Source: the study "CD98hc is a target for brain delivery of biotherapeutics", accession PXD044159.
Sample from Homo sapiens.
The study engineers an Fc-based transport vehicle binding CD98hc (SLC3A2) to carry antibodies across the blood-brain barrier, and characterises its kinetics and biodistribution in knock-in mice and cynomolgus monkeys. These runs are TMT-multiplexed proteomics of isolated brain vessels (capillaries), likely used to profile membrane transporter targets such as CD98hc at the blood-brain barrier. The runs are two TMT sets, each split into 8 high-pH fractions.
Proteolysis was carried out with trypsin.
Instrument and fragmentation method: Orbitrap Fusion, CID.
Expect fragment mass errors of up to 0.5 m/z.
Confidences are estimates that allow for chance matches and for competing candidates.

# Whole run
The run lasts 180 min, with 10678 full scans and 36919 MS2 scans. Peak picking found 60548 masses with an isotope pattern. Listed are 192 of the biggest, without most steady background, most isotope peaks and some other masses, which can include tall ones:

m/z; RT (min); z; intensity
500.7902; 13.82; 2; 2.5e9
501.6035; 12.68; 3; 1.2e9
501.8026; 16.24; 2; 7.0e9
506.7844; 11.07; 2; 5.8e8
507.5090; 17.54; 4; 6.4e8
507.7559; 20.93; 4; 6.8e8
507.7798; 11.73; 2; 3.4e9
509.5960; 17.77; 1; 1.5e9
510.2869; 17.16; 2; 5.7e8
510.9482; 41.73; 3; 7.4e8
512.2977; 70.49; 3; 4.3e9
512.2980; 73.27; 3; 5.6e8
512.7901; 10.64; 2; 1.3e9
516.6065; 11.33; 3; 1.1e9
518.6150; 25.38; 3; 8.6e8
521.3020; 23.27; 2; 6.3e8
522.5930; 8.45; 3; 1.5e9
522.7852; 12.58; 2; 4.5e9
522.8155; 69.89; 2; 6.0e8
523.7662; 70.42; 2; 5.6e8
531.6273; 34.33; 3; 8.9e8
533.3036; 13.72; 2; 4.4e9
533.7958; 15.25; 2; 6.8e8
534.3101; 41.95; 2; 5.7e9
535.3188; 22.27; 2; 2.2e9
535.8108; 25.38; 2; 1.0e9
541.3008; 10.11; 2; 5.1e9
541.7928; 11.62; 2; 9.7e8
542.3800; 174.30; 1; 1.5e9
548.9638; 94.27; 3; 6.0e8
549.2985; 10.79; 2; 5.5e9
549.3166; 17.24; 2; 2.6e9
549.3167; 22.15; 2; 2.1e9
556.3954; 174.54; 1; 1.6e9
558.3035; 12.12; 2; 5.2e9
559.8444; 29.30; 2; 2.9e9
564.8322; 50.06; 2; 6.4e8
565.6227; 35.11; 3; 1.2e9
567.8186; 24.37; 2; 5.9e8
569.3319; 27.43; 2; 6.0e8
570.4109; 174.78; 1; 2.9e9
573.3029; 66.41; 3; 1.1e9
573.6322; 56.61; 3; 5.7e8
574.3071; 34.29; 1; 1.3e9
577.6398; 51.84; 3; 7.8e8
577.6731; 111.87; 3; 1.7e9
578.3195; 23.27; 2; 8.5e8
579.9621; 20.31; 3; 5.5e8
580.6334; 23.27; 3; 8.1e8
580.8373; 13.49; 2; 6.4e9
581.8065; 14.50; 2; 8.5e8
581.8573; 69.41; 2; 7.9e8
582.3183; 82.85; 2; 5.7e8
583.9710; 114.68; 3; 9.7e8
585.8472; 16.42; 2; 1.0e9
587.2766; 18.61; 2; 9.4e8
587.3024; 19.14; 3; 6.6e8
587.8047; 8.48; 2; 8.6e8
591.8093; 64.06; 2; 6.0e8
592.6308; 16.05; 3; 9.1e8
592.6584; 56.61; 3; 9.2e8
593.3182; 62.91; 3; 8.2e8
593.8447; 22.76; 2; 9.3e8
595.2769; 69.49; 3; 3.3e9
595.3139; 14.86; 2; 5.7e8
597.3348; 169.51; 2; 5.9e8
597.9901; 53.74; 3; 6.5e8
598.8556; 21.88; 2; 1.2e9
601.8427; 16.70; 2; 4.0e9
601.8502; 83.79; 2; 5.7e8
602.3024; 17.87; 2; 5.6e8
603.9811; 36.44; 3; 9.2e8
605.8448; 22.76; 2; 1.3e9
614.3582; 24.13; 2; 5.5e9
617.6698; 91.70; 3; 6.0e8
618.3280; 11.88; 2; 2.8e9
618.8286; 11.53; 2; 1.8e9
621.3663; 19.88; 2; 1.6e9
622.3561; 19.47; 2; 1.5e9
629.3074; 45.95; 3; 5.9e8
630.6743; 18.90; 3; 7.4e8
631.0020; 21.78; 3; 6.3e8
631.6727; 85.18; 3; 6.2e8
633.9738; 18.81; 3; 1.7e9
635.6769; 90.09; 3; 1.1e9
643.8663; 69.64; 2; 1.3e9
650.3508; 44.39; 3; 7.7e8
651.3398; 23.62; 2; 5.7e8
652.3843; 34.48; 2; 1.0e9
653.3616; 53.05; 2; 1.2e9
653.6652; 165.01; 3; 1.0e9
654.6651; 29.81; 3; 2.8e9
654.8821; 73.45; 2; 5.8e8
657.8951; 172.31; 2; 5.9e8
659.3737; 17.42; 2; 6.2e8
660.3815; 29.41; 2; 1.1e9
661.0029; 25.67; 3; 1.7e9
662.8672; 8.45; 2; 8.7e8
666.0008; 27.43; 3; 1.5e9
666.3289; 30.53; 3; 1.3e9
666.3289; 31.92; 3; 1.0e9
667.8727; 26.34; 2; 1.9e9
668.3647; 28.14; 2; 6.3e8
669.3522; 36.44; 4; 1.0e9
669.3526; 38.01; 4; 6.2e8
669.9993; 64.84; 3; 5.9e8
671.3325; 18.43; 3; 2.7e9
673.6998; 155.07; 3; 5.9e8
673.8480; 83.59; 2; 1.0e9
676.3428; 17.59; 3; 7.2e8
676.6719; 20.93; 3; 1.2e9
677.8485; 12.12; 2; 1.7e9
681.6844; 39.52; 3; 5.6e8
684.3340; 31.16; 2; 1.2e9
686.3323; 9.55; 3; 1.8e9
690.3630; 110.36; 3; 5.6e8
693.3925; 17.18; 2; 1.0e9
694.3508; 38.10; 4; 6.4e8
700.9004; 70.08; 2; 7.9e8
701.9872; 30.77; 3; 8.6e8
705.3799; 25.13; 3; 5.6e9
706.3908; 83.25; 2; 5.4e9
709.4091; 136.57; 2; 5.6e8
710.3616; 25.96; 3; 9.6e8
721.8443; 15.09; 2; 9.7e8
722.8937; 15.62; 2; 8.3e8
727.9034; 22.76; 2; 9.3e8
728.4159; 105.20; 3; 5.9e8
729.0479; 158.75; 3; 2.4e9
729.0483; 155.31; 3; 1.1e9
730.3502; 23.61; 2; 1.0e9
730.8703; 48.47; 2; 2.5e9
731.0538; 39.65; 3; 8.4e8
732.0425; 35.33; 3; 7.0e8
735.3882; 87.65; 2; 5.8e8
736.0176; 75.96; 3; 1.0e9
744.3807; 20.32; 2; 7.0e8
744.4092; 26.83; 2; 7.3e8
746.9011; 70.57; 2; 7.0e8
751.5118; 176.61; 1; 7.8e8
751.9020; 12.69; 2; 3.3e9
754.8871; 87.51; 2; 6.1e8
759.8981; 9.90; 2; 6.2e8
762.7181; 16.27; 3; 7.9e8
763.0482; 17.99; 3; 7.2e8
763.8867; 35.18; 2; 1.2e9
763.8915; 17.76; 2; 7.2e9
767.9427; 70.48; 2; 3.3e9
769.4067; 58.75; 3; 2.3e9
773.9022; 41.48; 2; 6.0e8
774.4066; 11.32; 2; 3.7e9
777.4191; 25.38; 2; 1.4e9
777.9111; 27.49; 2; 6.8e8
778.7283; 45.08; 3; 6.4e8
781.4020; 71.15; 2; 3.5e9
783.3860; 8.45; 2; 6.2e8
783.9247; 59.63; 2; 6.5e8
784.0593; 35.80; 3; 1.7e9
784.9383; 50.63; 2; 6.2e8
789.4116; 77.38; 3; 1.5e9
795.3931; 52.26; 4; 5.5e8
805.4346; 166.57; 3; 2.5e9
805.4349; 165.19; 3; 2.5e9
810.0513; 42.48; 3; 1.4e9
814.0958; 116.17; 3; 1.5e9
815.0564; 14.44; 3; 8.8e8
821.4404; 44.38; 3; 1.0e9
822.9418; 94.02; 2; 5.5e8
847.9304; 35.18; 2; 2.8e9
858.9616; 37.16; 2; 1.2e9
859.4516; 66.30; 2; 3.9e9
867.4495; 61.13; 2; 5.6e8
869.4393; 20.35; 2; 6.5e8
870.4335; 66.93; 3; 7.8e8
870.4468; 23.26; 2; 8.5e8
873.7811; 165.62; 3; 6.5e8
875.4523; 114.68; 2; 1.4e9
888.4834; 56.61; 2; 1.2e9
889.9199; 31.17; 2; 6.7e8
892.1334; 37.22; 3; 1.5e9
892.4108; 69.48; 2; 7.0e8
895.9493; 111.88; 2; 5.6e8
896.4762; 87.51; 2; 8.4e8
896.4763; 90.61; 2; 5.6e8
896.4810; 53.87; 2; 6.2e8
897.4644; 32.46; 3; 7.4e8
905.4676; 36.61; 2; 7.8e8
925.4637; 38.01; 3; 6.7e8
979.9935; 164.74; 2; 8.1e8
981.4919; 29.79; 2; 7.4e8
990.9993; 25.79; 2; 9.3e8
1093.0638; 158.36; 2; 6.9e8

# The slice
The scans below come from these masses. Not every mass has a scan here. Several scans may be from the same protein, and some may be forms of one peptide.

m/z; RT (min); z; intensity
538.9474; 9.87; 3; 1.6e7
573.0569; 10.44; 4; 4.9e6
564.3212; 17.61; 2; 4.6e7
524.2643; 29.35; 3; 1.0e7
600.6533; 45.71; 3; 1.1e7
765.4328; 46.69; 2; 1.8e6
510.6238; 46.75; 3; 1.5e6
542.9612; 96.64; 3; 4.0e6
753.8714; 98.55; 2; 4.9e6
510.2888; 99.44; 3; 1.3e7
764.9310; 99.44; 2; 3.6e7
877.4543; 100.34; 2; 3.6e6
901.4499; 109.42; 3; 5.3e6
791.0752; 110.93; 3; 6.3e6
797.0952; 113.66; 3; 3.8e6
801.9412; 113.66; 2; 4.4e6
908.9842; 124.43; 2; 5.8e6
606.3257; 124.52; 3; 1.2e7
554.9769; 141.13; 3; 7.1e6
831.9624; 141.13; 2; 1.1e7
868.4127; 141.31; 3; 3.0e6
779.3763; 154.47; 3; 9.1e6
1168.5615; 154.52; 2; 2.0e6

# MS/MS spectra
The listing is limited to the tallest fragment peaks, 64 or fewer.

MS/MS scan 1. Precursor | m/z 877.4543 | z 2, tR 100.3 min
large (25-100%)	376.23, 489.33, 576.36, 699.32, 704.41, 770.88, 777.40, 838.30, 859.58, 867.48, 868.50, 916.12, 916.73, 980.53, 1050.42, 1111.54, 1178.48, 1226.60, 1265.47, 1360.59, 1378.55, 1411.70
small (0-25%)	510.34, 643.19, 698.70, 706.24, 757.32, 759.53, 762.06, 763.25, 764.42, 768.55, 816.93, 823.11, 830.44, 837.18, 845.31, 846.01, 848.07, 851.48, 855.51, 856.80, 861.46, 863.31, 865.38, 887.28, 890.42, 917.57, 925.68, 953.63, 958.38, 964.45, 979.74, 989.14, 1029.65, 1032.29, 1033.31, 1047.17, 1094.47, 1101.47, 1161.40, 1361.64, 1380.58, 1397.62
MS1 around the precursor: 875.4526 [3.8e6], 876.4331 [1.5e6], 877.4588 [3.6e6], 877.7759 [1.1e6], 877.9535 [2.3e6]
Suggested sequence: NVEGQDMLYQSLK[TMT6plex]
Match confidence: very strong, 99%
Runners-up: n/a
From: AP-2 complex subunit beta (AP2B1, P63010) (or a close relative)
Peak assignments: 376.23 [y1]; 489.33 [y2]; 576.36 [y3]; 643.19 [b6]; 704.41 [y4]; 706.24 [y10²⁺]; 757.32 [b7-NH3]; 770.88 [y11²⁺]; 867.48 [y5]; 887.28 [b8]; 980.53 [y6]; 1033.31 [b9-NH3]; 1050.42 [b9]; 1111.54 [y7]; 1161.40 [b10-NH3]; 1178.48 [b10]; 1226.60 [y8]; 1265.47 [b11]; 1360.59 [b12-H2O]; 1361.64 [b12-H2O isotope]; 1378.55 [b12]; 1411.70 [y10]

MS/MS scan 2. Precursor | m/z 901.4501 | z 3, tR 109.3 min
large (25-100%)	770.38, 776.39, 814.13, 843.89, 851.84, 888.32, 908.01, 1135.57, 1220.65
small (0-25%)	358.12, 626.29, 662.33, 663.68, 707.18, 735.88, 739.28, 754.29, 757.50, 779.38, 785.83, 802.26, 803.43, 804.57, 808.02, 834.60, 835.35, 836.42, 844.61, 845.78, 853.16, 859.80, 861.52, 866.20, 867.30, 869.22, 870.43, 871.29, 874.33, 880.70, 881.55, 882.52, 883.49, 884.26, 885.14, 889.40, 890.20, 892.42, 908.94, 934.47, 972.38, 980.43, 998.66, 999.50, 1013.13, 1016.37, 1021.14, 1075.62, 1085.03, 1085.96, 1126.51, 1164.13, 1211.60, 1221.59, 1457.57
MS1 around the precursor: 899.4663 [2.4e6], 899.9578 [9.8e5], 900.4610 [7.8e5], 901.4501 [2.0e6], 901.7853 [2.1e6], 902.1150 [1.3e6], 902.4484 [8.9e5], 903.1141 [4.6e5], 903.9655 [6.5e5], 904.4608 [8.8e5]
Suggested sequence: [TMT6plex]-GAPPPGEPGLSHSGSEQPEQTGLLM
Match confidence: very strong, 99%
Runners-up: n/a
From: Basal cell adhesion molecule (BCAM, P50895)
Peak assignments: 662.33 [y6]; 663.68 [b12²⁺]; 707.18 [b13²⁺]; 735.88 [b14²⁺]; 757.50 [y14²⁺]; 770.38 [b15-H2O²⁺]; 779.38 [b15²⁺]; 835.35 [b7]; 836.42 [b7 isotope]; 843.89 [b16²⁺]; 870.43 [y8-H2O]; 888.32 [y8]; 889.40 [y8 isotope]; 908.01 [b17²⁺]; 934.47 [y18²⁺]; 1016.37 [y9]; 1021.14 [b19²⁺]; 1085.03 [b20²⁺]; 1135.57 [b21²⁺]; 1164.13 [b22²⁺ or y23-H2O²⁺]; 1220.65 [b23²⁺]

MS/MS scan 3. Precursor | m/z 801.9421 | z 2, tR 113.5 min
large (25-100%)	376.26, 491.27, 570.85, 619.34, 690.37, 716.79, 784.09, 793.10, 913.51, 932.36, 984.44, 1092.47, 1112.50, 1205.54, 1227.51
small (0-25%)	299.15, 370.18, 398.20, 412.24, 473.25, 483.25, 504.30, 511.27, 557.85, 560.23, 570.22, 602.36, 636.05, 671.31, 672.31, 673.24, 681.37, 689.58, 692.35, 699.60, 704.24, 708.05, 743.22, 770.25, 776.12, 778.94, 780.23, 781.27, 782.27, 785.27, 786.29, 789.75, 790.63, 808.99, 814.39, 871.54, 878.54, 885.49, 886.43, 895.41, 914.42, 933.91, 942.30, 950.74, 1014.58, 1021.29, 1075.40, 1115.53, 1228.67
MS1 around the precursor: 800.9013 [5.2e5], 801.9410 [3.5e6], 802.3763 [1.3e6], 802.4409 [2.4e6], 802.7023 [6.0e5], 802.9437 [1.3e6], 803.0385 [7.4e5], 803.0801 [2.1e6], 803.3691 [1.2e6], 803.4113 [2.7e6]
Suggested sequence: VAAGVLC[Carbamidomethyl]ELAQDK[TMT6plex]
Match confidence: very strong, 99%
Runners-up: n/a
From: Catenin beta-1 (CTNNB1, P35222) (or a close relative)
Peak assignments: 299.15 [b4]; 370.18 [a5]; 376.26 [y1]; 398.20 [b5]; 473.25 [y2-H2O]; 483.25 [a6]; 491.27 [y2]; 511.27 [b6]; 619.34 [y3]; 671.31 [b7]; 681.37 [y10²⁺]; 690.37 [y4]; 716.79 [y11²⁺]; 793.10 [precursor-H2O²⁺]; 895.41 [b9-H2O]; 913.51 [b9]; 932.36 [y6]; 984.44 [b10]; 1092.47 [y7]; 1112.50 [b11]; 1205.54 [y8]; 1227.51 [b12]; 1228.67 [b12 isotope]

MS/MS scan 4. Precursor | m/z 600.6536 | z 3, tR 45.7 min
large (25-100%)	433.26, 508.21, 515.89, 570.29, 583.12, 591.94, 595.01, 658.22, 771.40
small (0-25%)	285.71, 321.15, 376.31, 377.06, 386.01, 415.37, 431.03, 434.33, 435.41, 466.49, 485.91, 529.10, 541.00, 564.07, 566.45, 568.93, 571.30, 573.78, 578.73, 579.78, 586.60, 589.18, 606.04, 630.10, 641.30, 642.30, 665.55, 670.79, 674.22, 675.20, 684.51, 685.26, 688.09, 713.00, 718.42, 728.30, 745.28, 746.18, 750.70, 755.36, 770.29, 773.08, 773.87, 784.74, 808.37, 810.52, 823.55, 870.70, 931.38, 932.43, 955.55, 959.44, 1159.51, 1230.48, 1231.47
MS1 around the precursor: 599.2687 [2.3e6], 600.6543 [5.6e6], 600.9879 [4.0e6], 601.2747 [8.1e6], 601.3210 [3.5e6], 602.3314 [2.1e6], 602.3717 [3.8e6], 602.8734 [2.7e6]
Suggested sequence: [TMT6plex]-ASNGDAWVEAHGK[TMT6plex]
Match confidence: very strong, 99%
Runners-up: n/a
From: Stress-70 protein, mitochondrial (HSPA9, P38646)
Peak assignments: 285.71 [y3²⁺]; 321.15 [y4²⁺]; 376.31 [y1]; 415.37 [y2-H2O]; 433.26 [y2]; 434.33 [y2 isotope]; 466.49 [b7²⁺]; 515.89 [b8²⁺]; 564.07 [y8²⁺]; 570.29 [y3]; 571.30 [y3 isotope]; 641.30 [y4]; 674.22 [b5]; 684.51 [b11²⁺]; 713.00 [b12²⁺]; 728.30 [b6-NH3]; 745.28 [b6]; 770.29 [y5]; 931.38 [b7]; 1159.51 [b9]; 1230.48 [b10]

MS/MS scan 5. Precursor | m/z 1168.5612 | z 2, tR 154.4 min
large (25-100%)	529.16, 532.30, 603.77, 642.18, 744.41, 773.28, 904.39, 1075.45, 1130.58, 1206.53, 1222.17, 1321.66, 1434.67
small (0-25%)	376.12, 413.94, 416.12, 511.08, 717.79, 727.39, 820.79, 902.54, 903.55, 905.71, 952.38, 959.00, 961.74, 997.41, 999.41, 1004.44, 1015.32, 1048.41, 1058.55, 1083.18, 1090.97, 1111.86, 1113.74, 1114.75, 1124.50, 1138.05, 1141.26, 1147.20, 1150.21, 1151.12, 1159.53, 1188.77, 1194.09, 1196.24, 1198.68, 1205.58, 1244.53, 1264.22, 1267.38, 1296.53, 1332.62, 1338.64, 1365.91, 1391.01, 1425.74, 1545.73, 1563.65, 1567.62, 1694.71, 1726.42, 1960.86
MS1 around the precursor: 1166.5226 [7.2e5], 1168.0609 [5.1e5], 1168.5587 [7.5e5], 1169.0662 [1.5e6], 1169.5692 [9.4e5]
Suggested sequence: [Acetyl]-ATQADLMELDMAMEPDRK[TMT6plex]
Match confidence: very strong, 99%
Runners-up: n/a
From: Catenin beta-1 (CTNNB1, P35222)
Peak assignments: 376.12 [y1]; 511.08 [b5-H2O]; 529.16 [b5]; 532.30 [y2]; 642.18 [b6]; 717.79 [y10²⁺]; 727.39 [y4-NH3]; 744.41 [y4]; 773.28 [b7]; 904.39 [y13²⁺]; 997.41 [b9-H2O or y15²⁺]; 1004.44 [y6]; 1015.32 [b9]; 1058.55 [y7-NH3]; 1075.45 [y7]; 1130.58 [b10]; 1159.53 [precursor-H2O²⁺]; 1206.53 [y8]; 1244.53 [b11-NH3]; 1321.66 [y9]; 1332.62 [b12]; 1434.67 [y10]; 1545.73 [y11-H2O]; 1563.65 [y11]; 1694.71 [y12]; 1960.86 [b17]

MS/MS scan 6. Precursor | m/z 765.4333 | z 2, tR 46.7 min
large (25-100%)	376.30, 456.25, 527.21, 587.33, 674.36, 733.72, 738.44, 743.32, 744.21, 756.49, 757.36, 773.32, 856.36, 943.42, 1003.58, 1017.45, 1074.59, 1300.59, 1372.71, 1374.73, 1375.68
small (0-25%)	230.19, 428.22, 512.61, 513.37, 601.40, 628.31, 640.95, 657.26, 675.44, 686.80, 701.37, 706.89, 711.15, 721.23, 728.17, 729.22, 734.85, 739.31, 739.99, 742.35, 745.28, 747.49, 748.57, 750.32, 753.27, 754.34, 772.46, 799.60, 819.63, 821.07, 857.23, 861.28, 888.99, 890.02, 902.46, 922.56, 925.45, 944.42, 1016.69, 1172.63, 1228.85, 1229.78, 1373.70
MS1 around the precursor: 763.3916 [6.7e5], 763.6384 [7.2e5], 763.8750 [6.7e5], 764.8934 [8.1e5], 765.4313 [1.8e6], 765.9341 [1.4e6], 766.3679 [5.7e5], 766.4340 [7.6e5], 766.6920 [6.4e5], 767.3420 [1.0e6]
Suggested sequence: [TMT6plex]-PEATEVSPNK[TMT6plex]
Match confidence: very strong, 99%
Runners-up: n/a
From: Basal cell adhesion molecule (BCAM, P50895)
Peak assignments: 376.30 [y1]; 428.22 [a2]; 456.25 [b2]; 527.21 [b3]; 587.33 [y3]; 628.31 [b4]; 657.26 [y4-NH3]; 674.36 [y4]; 675.44 [y4 isotope]; 756.49 [precursor-H2O²⁺]; 773.32 [y5]; 856.36 [b6]; 857.23 [b6 isotope]; 902.46 [y6]; 925.45 [b7-H2O]; 943.42 [b7]; 944.42 [b7 isotope]; 1003.58 [y7]; 1074.59 [y8]

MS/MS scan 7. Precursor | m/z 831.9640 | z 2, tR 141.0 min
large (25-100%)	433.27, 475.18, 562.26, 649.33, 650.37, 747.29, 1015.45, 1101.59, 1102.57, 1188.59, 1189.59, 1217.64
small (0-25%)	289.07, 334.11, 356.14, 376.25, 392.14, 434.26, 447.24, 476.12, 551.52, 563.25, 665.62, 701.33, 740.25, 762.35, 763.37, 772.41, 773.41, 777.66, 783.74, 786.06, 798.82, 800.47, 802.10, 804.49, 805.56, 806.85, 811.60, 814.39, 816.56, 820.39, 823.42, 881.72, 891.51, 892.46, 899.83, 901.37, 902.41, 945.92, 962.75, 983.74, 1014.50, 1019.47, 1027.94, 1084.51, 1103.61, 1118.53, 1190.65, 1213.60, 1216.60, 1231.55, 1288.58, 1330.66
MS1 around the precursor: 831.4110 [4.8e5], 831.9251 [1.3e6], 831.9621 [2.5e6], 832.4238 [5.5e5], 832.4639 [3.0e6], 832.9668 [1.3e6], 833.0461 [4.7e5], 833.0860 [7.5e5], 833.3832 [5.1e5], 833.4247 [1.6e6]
Suggested sequence: VAYLDPLELSEGK[TMT6plex]
Match confidence: very strong, 99%
Runners-up: n/a
From: Basal cell adhesion molecule (BCAM, P50895)
Peak assignments: 334.11 [b3]; 376.25 [y1]; 433.27 [y2]; 434.26 [y2 isotope]; 447.24 [b4]; 551.52 [y8²⁺]; 562.26 [y3 or b5]; 649.33 [y4]; 650.37 [y4 isotope]; 665.62 [y10²⁺]; 747.29 [y11²⁺]; 762.35 [y5]; 772.41 [b7]; 891.51 [y6]; 901.37 [b8]; 1014.50 [b9]; 1101.59 [y8]; 1213.60 [b11-NH3]; 1216.60 [y9]

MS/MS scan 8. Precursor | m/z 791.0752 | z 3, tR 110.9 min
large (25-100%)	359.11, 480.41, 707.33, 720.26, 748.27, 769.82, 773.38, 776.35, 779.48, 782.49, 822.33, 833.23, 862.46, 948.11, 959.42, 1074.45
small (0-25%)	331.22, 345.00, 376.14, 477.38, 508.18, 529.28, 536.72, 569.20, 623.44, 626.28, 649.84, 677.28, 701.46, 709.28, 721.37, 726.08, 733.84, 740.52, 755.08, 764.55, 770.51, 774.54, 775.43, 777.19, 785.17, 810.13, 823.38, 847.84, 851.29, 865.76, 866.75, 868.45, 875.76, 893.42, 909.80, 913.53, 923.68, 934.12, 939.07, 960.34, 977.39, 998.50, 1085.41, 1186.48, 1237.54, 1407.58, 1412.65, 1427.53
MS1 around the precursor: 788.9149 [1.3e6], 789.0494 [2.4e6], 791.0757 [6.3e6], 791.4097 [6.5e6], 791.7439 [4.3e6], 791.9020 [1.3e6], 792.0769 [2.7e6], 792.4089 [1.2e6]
Suggested sequence: ERVEAVNMAEGIIHDTETK[TMT6plex]
Match confidence: moderate, 65%
Runners-up: n/a
From: Stress-70 protein, mitochondrial (HSPA9, P38646), if the peptide is right
Peak assignments: 376.14 [y1]; 477.38 [y2]; 480.41 [y6²⁺]; 536.72 [y7²⁺]; 707.33 [y4]; 748.27 [y18³⁺]; 775.43 [b14²⁺]; 785.17 [precursor-H2O³⁺]; 822.33 [y5]; 823.38 [y5 isotope]; 939.07 [b17-H2O²⁺]; 948.11 [b17²⁺]; 959.42 [y6]; 960.34 [y6 isotope]; 998.50 [b18²⁺]; 1186.48 [b11]; 1412.65 [b13]

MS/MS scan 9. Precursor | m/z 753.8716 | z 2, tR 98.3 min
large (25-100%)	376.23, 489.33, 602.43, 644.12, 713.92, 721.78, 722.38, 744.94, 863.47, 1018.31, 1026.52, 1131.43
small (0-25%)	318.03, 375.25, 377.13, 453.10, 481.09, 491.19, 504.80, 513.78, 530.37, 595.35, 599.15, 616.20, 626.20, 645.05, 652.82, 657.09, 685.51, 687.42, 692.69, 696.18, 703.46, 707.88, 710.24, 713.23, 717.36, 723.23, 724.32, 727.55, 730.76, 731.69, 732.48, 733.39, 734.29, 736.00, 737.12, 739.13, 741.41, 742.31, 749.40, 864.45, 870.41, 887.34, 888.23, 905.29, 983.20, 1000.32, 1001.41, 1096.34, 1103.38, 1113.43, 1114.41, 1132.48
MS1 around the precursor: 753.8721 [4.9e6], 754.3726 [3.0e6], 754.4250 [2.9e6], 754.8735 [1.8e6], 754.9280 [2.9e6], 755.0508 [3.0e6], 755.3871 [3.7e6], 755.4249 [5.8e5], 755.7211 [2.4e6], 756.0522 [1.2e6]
Suggested sequence: DSDYYNM[Oxidation]LLK[TMT6plex]
Match confidence: very strong, 99%
Runners-up: n/a
From: AP-2 complex subunit beta (AP2B1, P63010)
Peak assignments: 318.03 [b3]; 376.23 [y1]; 377.13 [y1 isotope]; 453.10 [a4]; 481.09 [b4]; 489.33 [y2]; 513.78 [y6²⁺]; 595.35 [y7²⁺]; 602.43 [y3]; 616.20 [a5]; 626.20 [b5-H2O]; 644.12 [b5]; 645.05 [b5 isotope]; 652.82 [y8²⁺]; 744.94 [precursor-H2O²⁺]; 749.40 [y4]; 863.47 [y5]; 864.45 [y5 isotope]; 887.34 [b7-H2O]; 888.23 [b7-NH3]; 905.29 [b7]; 1000.32 [b8-H2O]; 1001.41 [b8-NH3]; 1018.31 [b8]; 1026.52 [y6]; 1103.38 [a9]; 1113.43 [b9-H2O]; 1114.41 [b9-NH3]; 1131.43 [b9]; 1132.48 [b9 isotope]

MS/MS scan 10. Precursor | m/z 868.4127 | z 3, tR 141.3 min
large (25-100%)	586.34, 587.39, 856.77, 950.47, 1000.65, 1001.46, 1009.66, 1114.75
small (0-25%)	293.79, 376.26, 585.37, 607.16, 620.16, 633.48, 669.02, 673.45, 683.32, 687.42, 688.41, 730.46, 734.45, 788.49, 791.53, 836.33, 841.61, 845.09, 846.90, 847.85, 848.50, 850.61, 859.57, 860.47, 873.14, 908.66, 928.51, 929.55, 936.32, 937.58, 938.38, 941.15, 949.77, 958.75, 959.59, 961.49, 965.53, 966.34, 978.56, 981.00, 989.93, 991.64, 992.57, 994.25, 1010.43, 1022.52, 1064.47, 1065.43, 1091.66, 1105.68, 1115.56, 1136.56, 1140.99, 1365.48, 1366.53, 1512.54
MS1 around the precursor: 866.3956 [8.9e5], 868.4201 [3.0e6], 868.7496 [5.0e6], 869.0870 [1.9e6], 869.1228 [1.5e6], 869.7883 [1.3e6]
Suggested sequence: M[Oxidation]QEAMTQEVSDVFSDTTTPIK[TMT6plex]
Match confidence: moderate, 70%
Runners-up: MQEAM[Oxidation]TQEVSDVFSDTTTPIK[TMT6plex] [very weak, 20%]
Localization is not certain.
From: Vinculin (VCL, P18206)
Peak assignments, assuming the first: 293.79 [y3²⁺]; 376.26 [y1]; 586.34 [y3]; 587.39 [y3 isotope]; 607.16 [b5]; 633.48 [b11²⁺]; 683.32 [b12²⁺]; 687.42 [y4]; 688.41 [y4 isotope]; 788.49 [y5]; 791.53 [b14-H2O²⁺]; 836.33 [b7]; 908.66 [b16²⁺]; 949.77 [b17-H2O²⁺]; 965.53 [b8]; 1000.65 [b18-H2O²⁺]; 1009.66 [b18²⁺]; 1064.47 [b9 or y17²⁺]; 1091.66 [y8]; 1114.75 [b20²⁺]; 1365.48 [b12]; 1366.53 [b12 isotope]; 1512.54 [b13]

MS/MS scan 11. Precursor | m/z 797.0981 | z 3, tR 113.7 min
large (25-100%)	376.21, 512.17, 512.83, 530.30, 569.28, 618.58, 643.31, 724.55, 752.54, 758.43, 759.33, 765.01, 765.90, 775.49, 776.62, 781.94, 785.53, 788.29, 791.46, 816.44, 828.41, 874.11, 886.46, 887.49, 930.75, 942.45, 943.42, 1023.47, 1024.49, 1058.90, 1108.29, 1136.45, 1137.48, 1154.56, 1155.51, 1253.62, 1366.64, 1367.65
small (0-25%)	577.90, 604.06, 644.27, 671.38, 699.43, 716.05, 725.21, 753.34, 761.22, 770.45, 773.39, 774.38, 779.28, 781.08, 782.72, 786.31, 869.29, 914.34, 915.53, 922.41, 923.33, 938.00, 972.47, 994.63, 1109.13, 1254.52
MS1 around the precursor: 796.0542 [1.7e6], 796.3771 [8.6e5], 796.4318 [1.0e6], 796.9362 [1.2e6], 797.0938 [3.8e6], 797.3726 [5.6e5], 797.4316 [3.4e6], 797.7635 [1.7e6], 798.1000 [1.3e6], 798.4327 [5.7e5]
Suggested sequence: [TMT6plex]-LELNENPDVLHQDIQQVR
Match confidence: strong, 90%
Runners-up: n/a
From: Clavesin-1 (CLVS1, Q8IUQ0)
Peak assignments: 512.17 [y4-H2O or y8²⁺]; 530.30 [y4]; 569.28 [y9²⁺]; 577.90 [b8²⁺]; 618.58 [y10²⁺]; 643.31 [y5]; 644.27 [y5 isotope]; 671.38 [a4]; 699.43 [b4]; 724.55 [y12²⁺]; 752.54 [b11²⁺]; 758.43 [y6]; 759.33 [y6 isotope]; 816.44 [b12²⁺]; 828.41 [b5]; 874.11 [b13²⁺]; 886.46 [y7]; 887.49 [y7 isotope]; 930.75 [b14²⁺]; 942.45 [b6]; 943.42 [b6 isotope]; 994.63 [b15²⁺]; 1023.47 [y8]; 1024.49 [y8 isotope]; 1058.90 [b16²⁺]; 1108.29 [b17²⁺]; 1136.45 [y9 or b8-H2O]; 1154.56 [b8]; 1155.51 [b8 isotope]; 1253.62 [b9]; 1254.52 [b9 isotope]; 1366.64 [b10]; 1367.65 [b10 isotope]

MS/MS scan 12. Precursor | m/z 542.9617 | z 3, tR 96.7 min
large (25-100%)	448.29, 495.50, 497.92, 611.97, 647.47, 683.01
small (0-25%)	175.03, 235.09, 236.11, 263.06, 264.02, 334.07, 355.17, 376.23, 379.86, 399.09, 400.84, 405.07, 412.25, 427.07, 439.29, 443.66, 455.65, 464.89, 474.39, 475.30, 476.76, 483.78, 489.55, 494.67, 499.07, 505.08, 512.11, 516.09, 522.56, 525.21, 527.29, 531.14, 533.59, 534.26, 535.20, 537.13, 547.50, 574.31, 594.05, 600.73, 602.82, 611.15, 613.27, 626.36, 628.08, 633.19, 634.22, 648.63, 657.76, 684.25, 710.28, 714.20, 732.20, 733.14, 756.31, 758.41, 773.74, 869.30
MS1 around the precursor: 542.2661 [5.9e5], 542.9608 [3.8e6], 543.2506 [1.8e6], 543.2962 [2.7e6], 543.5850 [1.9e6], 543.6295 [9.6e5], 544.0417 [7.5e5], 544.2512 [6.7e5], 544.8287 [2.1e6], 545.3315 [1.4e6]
Suggested sequence: DFAAEVVHPGDLK[TMT6plex]
Match confidence: very strong, 99%
Runners-up: n/a
From: Tyrosine--tRNA ligase, cytoplasmic (YARS1, P54577)
Peak assignments: 235.09 [a2]; 263.06 [b2]; 334.07 [b3]; 376.23 [y1]; 379.86 [y5²⁺]; 405.07 [b4]; 448.29 [y6²⁺]; 483.78 [b9²⁺]; 497.92 [y7²⁺]; 534.26 [b5]; 535.20 [b5 isotope]; 537.13 [precursor-H2O³⁺]; 547.50 [y8²⁺]; 611.97 [y9²⁺]; 626.36 [b12²⁺]; 633.19 [b6]; 634.22 [b6 isotope]; 647.47 [y10²⁺]; 683.01 [y11²⁺]; 758.41 [y5]; 869.30 [b8]

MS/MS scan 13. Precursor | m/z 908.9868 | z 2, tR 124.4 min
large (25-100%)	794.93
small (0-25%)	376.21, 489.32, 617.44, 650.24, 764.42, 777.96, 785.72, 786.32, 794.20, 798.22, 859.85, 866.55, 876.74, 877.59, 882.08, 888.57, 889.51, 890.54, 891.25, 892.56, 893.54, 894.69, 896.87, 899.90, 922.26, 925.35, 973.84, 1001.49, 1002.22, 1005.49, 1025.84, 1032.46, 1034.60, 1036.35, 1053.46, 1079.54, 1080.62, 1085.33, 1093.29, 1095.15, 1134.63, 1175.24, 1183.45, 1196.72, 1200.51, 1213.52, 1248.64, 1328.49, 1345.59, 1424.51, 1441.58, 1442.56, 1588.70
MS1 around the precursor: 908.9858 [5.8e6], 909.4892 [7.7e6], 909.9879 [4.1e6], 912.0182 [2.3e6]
Suggested sequence: DIPNENELQFQIK[TMT6plex]
Match confidence: very strong, 99%
Runners-up: n/a
From: AP-2 complex subunit beta (AP2B1, P63010)
Peak assignments: 376.21 [y1]; 489.32 [y2]; 617.44 [y3]; 764.42 [y4]; 794.93 [y11²⁺]; 892.56 [y5]; 893.54 [y5 isotope]; 899.90 [precursor-H2O²⁺]; 925.35 [b8]; 1005.49 [y6]; 1053.46 [b9]; 1134.63 [y7]; 1200.51 [b10]; 1248.64 [y8]; 1328.49 [b11]; 1441.58 [b12]; 1442.56 [b12 isotope]

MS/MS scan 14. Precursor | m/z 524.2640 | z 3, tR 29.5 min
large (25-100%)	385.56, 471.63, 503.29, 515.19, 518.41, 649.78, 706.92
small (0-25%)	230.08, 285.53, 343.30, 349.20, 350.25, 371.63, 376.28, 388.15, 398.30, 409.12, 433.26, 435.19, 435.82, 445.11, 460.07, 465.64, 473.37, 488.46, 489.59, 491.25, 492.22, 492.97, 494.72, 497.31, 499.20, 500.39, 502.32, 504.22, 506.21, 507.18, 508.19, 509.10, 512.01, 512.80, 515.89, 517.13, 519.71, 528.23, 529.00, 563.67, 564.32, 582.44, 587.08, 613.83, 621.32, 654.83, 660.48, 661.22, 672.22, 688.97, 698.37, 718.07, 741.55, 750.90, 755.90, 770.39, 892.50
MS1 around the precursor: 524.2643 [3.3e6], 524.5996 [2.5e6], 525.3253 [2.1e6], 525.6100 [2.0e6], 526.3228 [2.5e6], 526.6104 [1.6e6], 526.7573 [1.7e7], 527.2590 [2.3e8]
Relative to scan 4, the neutral mass is about 229.17 Da lighter. The peaks in common include scan 4's y1, y2, y5 and y8²⁺. Moved by the same mass: that scan's b5 to 445.11.
Suggested sequence: ASNGDAWVEAHGK[TMT6plex]
Match confidence: very strong, 99%
Runners-up: n/a
From: Stress-70 protein, mitochondrial (HSPA9, P38646)
Peak assignments: 376.28 [y1]; 433.26 [y2]; 435.19 [y6²⁺]; 445.11 [b5]; 471.63 [y11³⁺]; 518.41 [precursor-H2O³⁺]; 528.23 [y7²⁺]; 563.67 [y8²⁺]; 621.32 [y9²⁺]; 649.78 [y10²⁺]; 706.92 [y11²⁺]; 770.39 [y5]

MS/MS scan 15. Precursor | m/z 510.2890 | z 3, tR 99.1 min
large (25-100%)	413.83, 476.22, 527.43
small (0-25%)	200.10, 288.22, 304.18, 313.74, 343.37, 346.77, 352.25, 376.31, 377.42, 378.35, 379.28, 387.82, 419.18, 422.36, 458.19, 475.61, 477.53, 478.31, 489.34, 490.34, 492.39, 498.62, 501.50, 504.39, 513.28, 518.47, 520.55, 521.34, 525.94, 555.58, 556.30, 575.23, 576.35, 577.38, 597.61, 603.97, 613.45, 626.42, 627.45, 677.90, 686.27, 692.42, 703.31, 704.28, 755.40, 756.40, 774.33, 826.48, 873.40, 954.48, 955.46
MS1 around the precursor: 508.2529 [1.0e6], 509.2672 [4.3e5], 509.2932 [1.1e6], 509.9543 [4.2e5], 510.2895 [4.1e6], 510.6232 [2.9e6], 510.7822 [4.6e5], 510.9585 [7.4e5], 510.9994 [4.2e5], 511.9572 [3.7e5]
Suggested sequence: [TMT6plex]-LVLAEAQVGDER
Match confidence: very strong, 99%
Runners-up: n/a
From: Basal cell adhesion molecule (BCAM, P50895)
Peak assignments: 304.18 [y2]; 352.25 [y6²⁺]; 378.35 [b5²⁺]; 387.82 [y7²⁺]; 413.83 [b6²⁺]; 419.18 [y3]; 458.19 [y4-H2O]; 476.22 [y4]; 477.53 [b7²⁺]; 518.47 [b8-H2O²⁺]; 527.43 [a3 or b8²⁺]; 555.58 [b9²⁺ or b3]; 575.23 [y5]; 576.35 [y5 isotope]; 626.42 [b4]; 627.45 [b4 isotope]; 703.31 [y6]; 704.28 [y6 isotope]; 755.40 [b5]; 756.40 [b5 isotope]; 774.33 [y7]; 826.48 [b6]; 954.48 [b7]; 955.46 [b7 isotope]

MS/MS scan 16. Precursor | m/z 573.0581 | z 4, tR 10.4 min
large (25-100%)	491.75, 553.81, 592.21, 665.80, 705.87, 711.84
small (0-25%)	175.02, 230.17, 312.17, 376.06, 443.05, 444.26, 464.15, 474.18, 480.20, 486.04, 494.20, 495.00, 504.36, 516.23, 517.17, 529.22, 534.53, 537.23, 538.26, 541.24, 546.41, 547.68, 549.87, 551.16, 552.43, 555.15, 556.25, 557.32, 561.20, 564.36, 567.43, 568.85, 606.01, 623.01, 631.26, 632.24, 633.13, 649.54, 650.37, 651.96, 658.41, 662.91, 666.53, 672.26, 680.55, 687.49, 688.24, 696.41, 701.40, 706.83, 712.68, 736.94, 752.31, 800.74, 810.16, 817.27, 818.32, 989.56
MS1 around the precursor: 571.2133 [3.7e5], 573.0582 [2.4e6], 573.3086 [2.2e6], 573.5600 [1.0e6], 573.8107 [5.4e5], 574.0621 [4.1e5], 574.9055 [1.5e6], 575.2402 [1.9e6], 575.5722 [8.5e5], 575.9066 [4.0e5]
Suggested sequence: not identified

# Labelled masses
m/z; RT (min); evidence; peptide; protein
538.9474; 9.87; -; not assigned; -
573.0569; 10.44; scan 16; not assigned; -
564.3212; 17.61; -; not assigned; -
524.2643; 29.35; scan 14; ASNGDAWVEAHGK[TMT6plex]; HSPA9
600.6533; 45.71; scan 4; [TMT6plex]-ASNGDAWVEAHGK[TMT6plex]; HSPA9
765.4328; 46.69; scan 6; [TMT6plex]-PEATEVSPNK[TMT6plex]; BCAM
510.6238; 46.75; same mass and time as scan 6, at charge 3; [TMT6plex]-PEATEVSPNK[TMT6plex]; BCAM
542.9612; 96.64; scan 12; DFAAEVVHPGDLK[TMT6plex]; YARS1
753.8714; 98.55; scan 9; DSDYYNM[Oxidation]LLK[TMT6plex]; AP2B1
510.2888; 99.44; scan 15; [TMT6plex]-LVLAEAQVGDER; BCAM
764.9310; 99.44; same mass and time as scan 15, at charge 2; [TMT6plex]-LVLAEAQVGDER; BCAM
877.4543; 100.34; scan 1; NVEGQDMLYQSLK[TMT6plex]; AP2B1 (or a close relative)
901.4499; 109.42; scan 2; [TMT6plex]-GAPPPGEPGLSHSGSEQPEQTGLLM; BCAM
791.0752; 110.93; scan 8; ERVEAVNMAEGIIHDTETK[TMT6plex] (uncertain); HSPA9, if the peptide is right
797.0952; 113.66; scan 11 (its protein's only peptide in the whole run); [TMT6plex]-LELNENPDVLHQDIQQVR; CLVS1 (rests on one peptide)
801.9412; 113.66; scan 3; VAAGVLC[Carbamidomethyl]ELAQDK[TMT6plex]; CTNNB1 (or a close relative)
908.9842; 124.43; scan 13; DIPNENELQFQIK[TMT6plex]; AP2B1
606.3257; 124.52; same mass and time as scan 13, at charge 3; DIPNENELQFQIK[TMT6plex]; AP2B1
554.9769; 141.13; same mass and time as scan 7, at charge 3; VAYLDPLELSEGK[TMT6plex]; BCAM
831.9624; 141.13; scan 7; VAYLDPLELSEGK[TMT6plex]; BCAM
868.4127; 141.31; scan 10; M[Oxidation]QEAMTQEVSDVFSDTTTPIK[TMT6plex] (site uncertain); VCL
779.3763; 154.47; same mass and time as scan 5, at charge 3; [Acetyl]-ATQADLMELDMAMEPDRK[TMT6plex]; CTNNB1
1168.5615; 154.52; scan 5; [Acetyl]-ATQADLMELDMAMEPDRK[TMT6plex]; CTNNB1

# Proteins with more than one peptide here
- Scans 1, 9 and 13: 3 peptides of AP-2 complex subunit beta (AP2B1, P63010). These scans cover residues 273-282, 843-855 and 880-892 of its 937 residues. 1 of the peptides could also come from a close relative.
- Scans 2, 6, 7 and 15: 4 peptides of Basal cell adhesion molecule (BCAM, P50895). These scans cover residues 110-121, 147-156, 358-370 and 586-610 of its 628 residues.
- Scans 3 and 5: 2 peptides of Catenin beta-1 (CTNNB1, P35222). These scans cover residues 2-19 and 613-625 of its 781 residues. 1 of the peptides could also come from a close relative.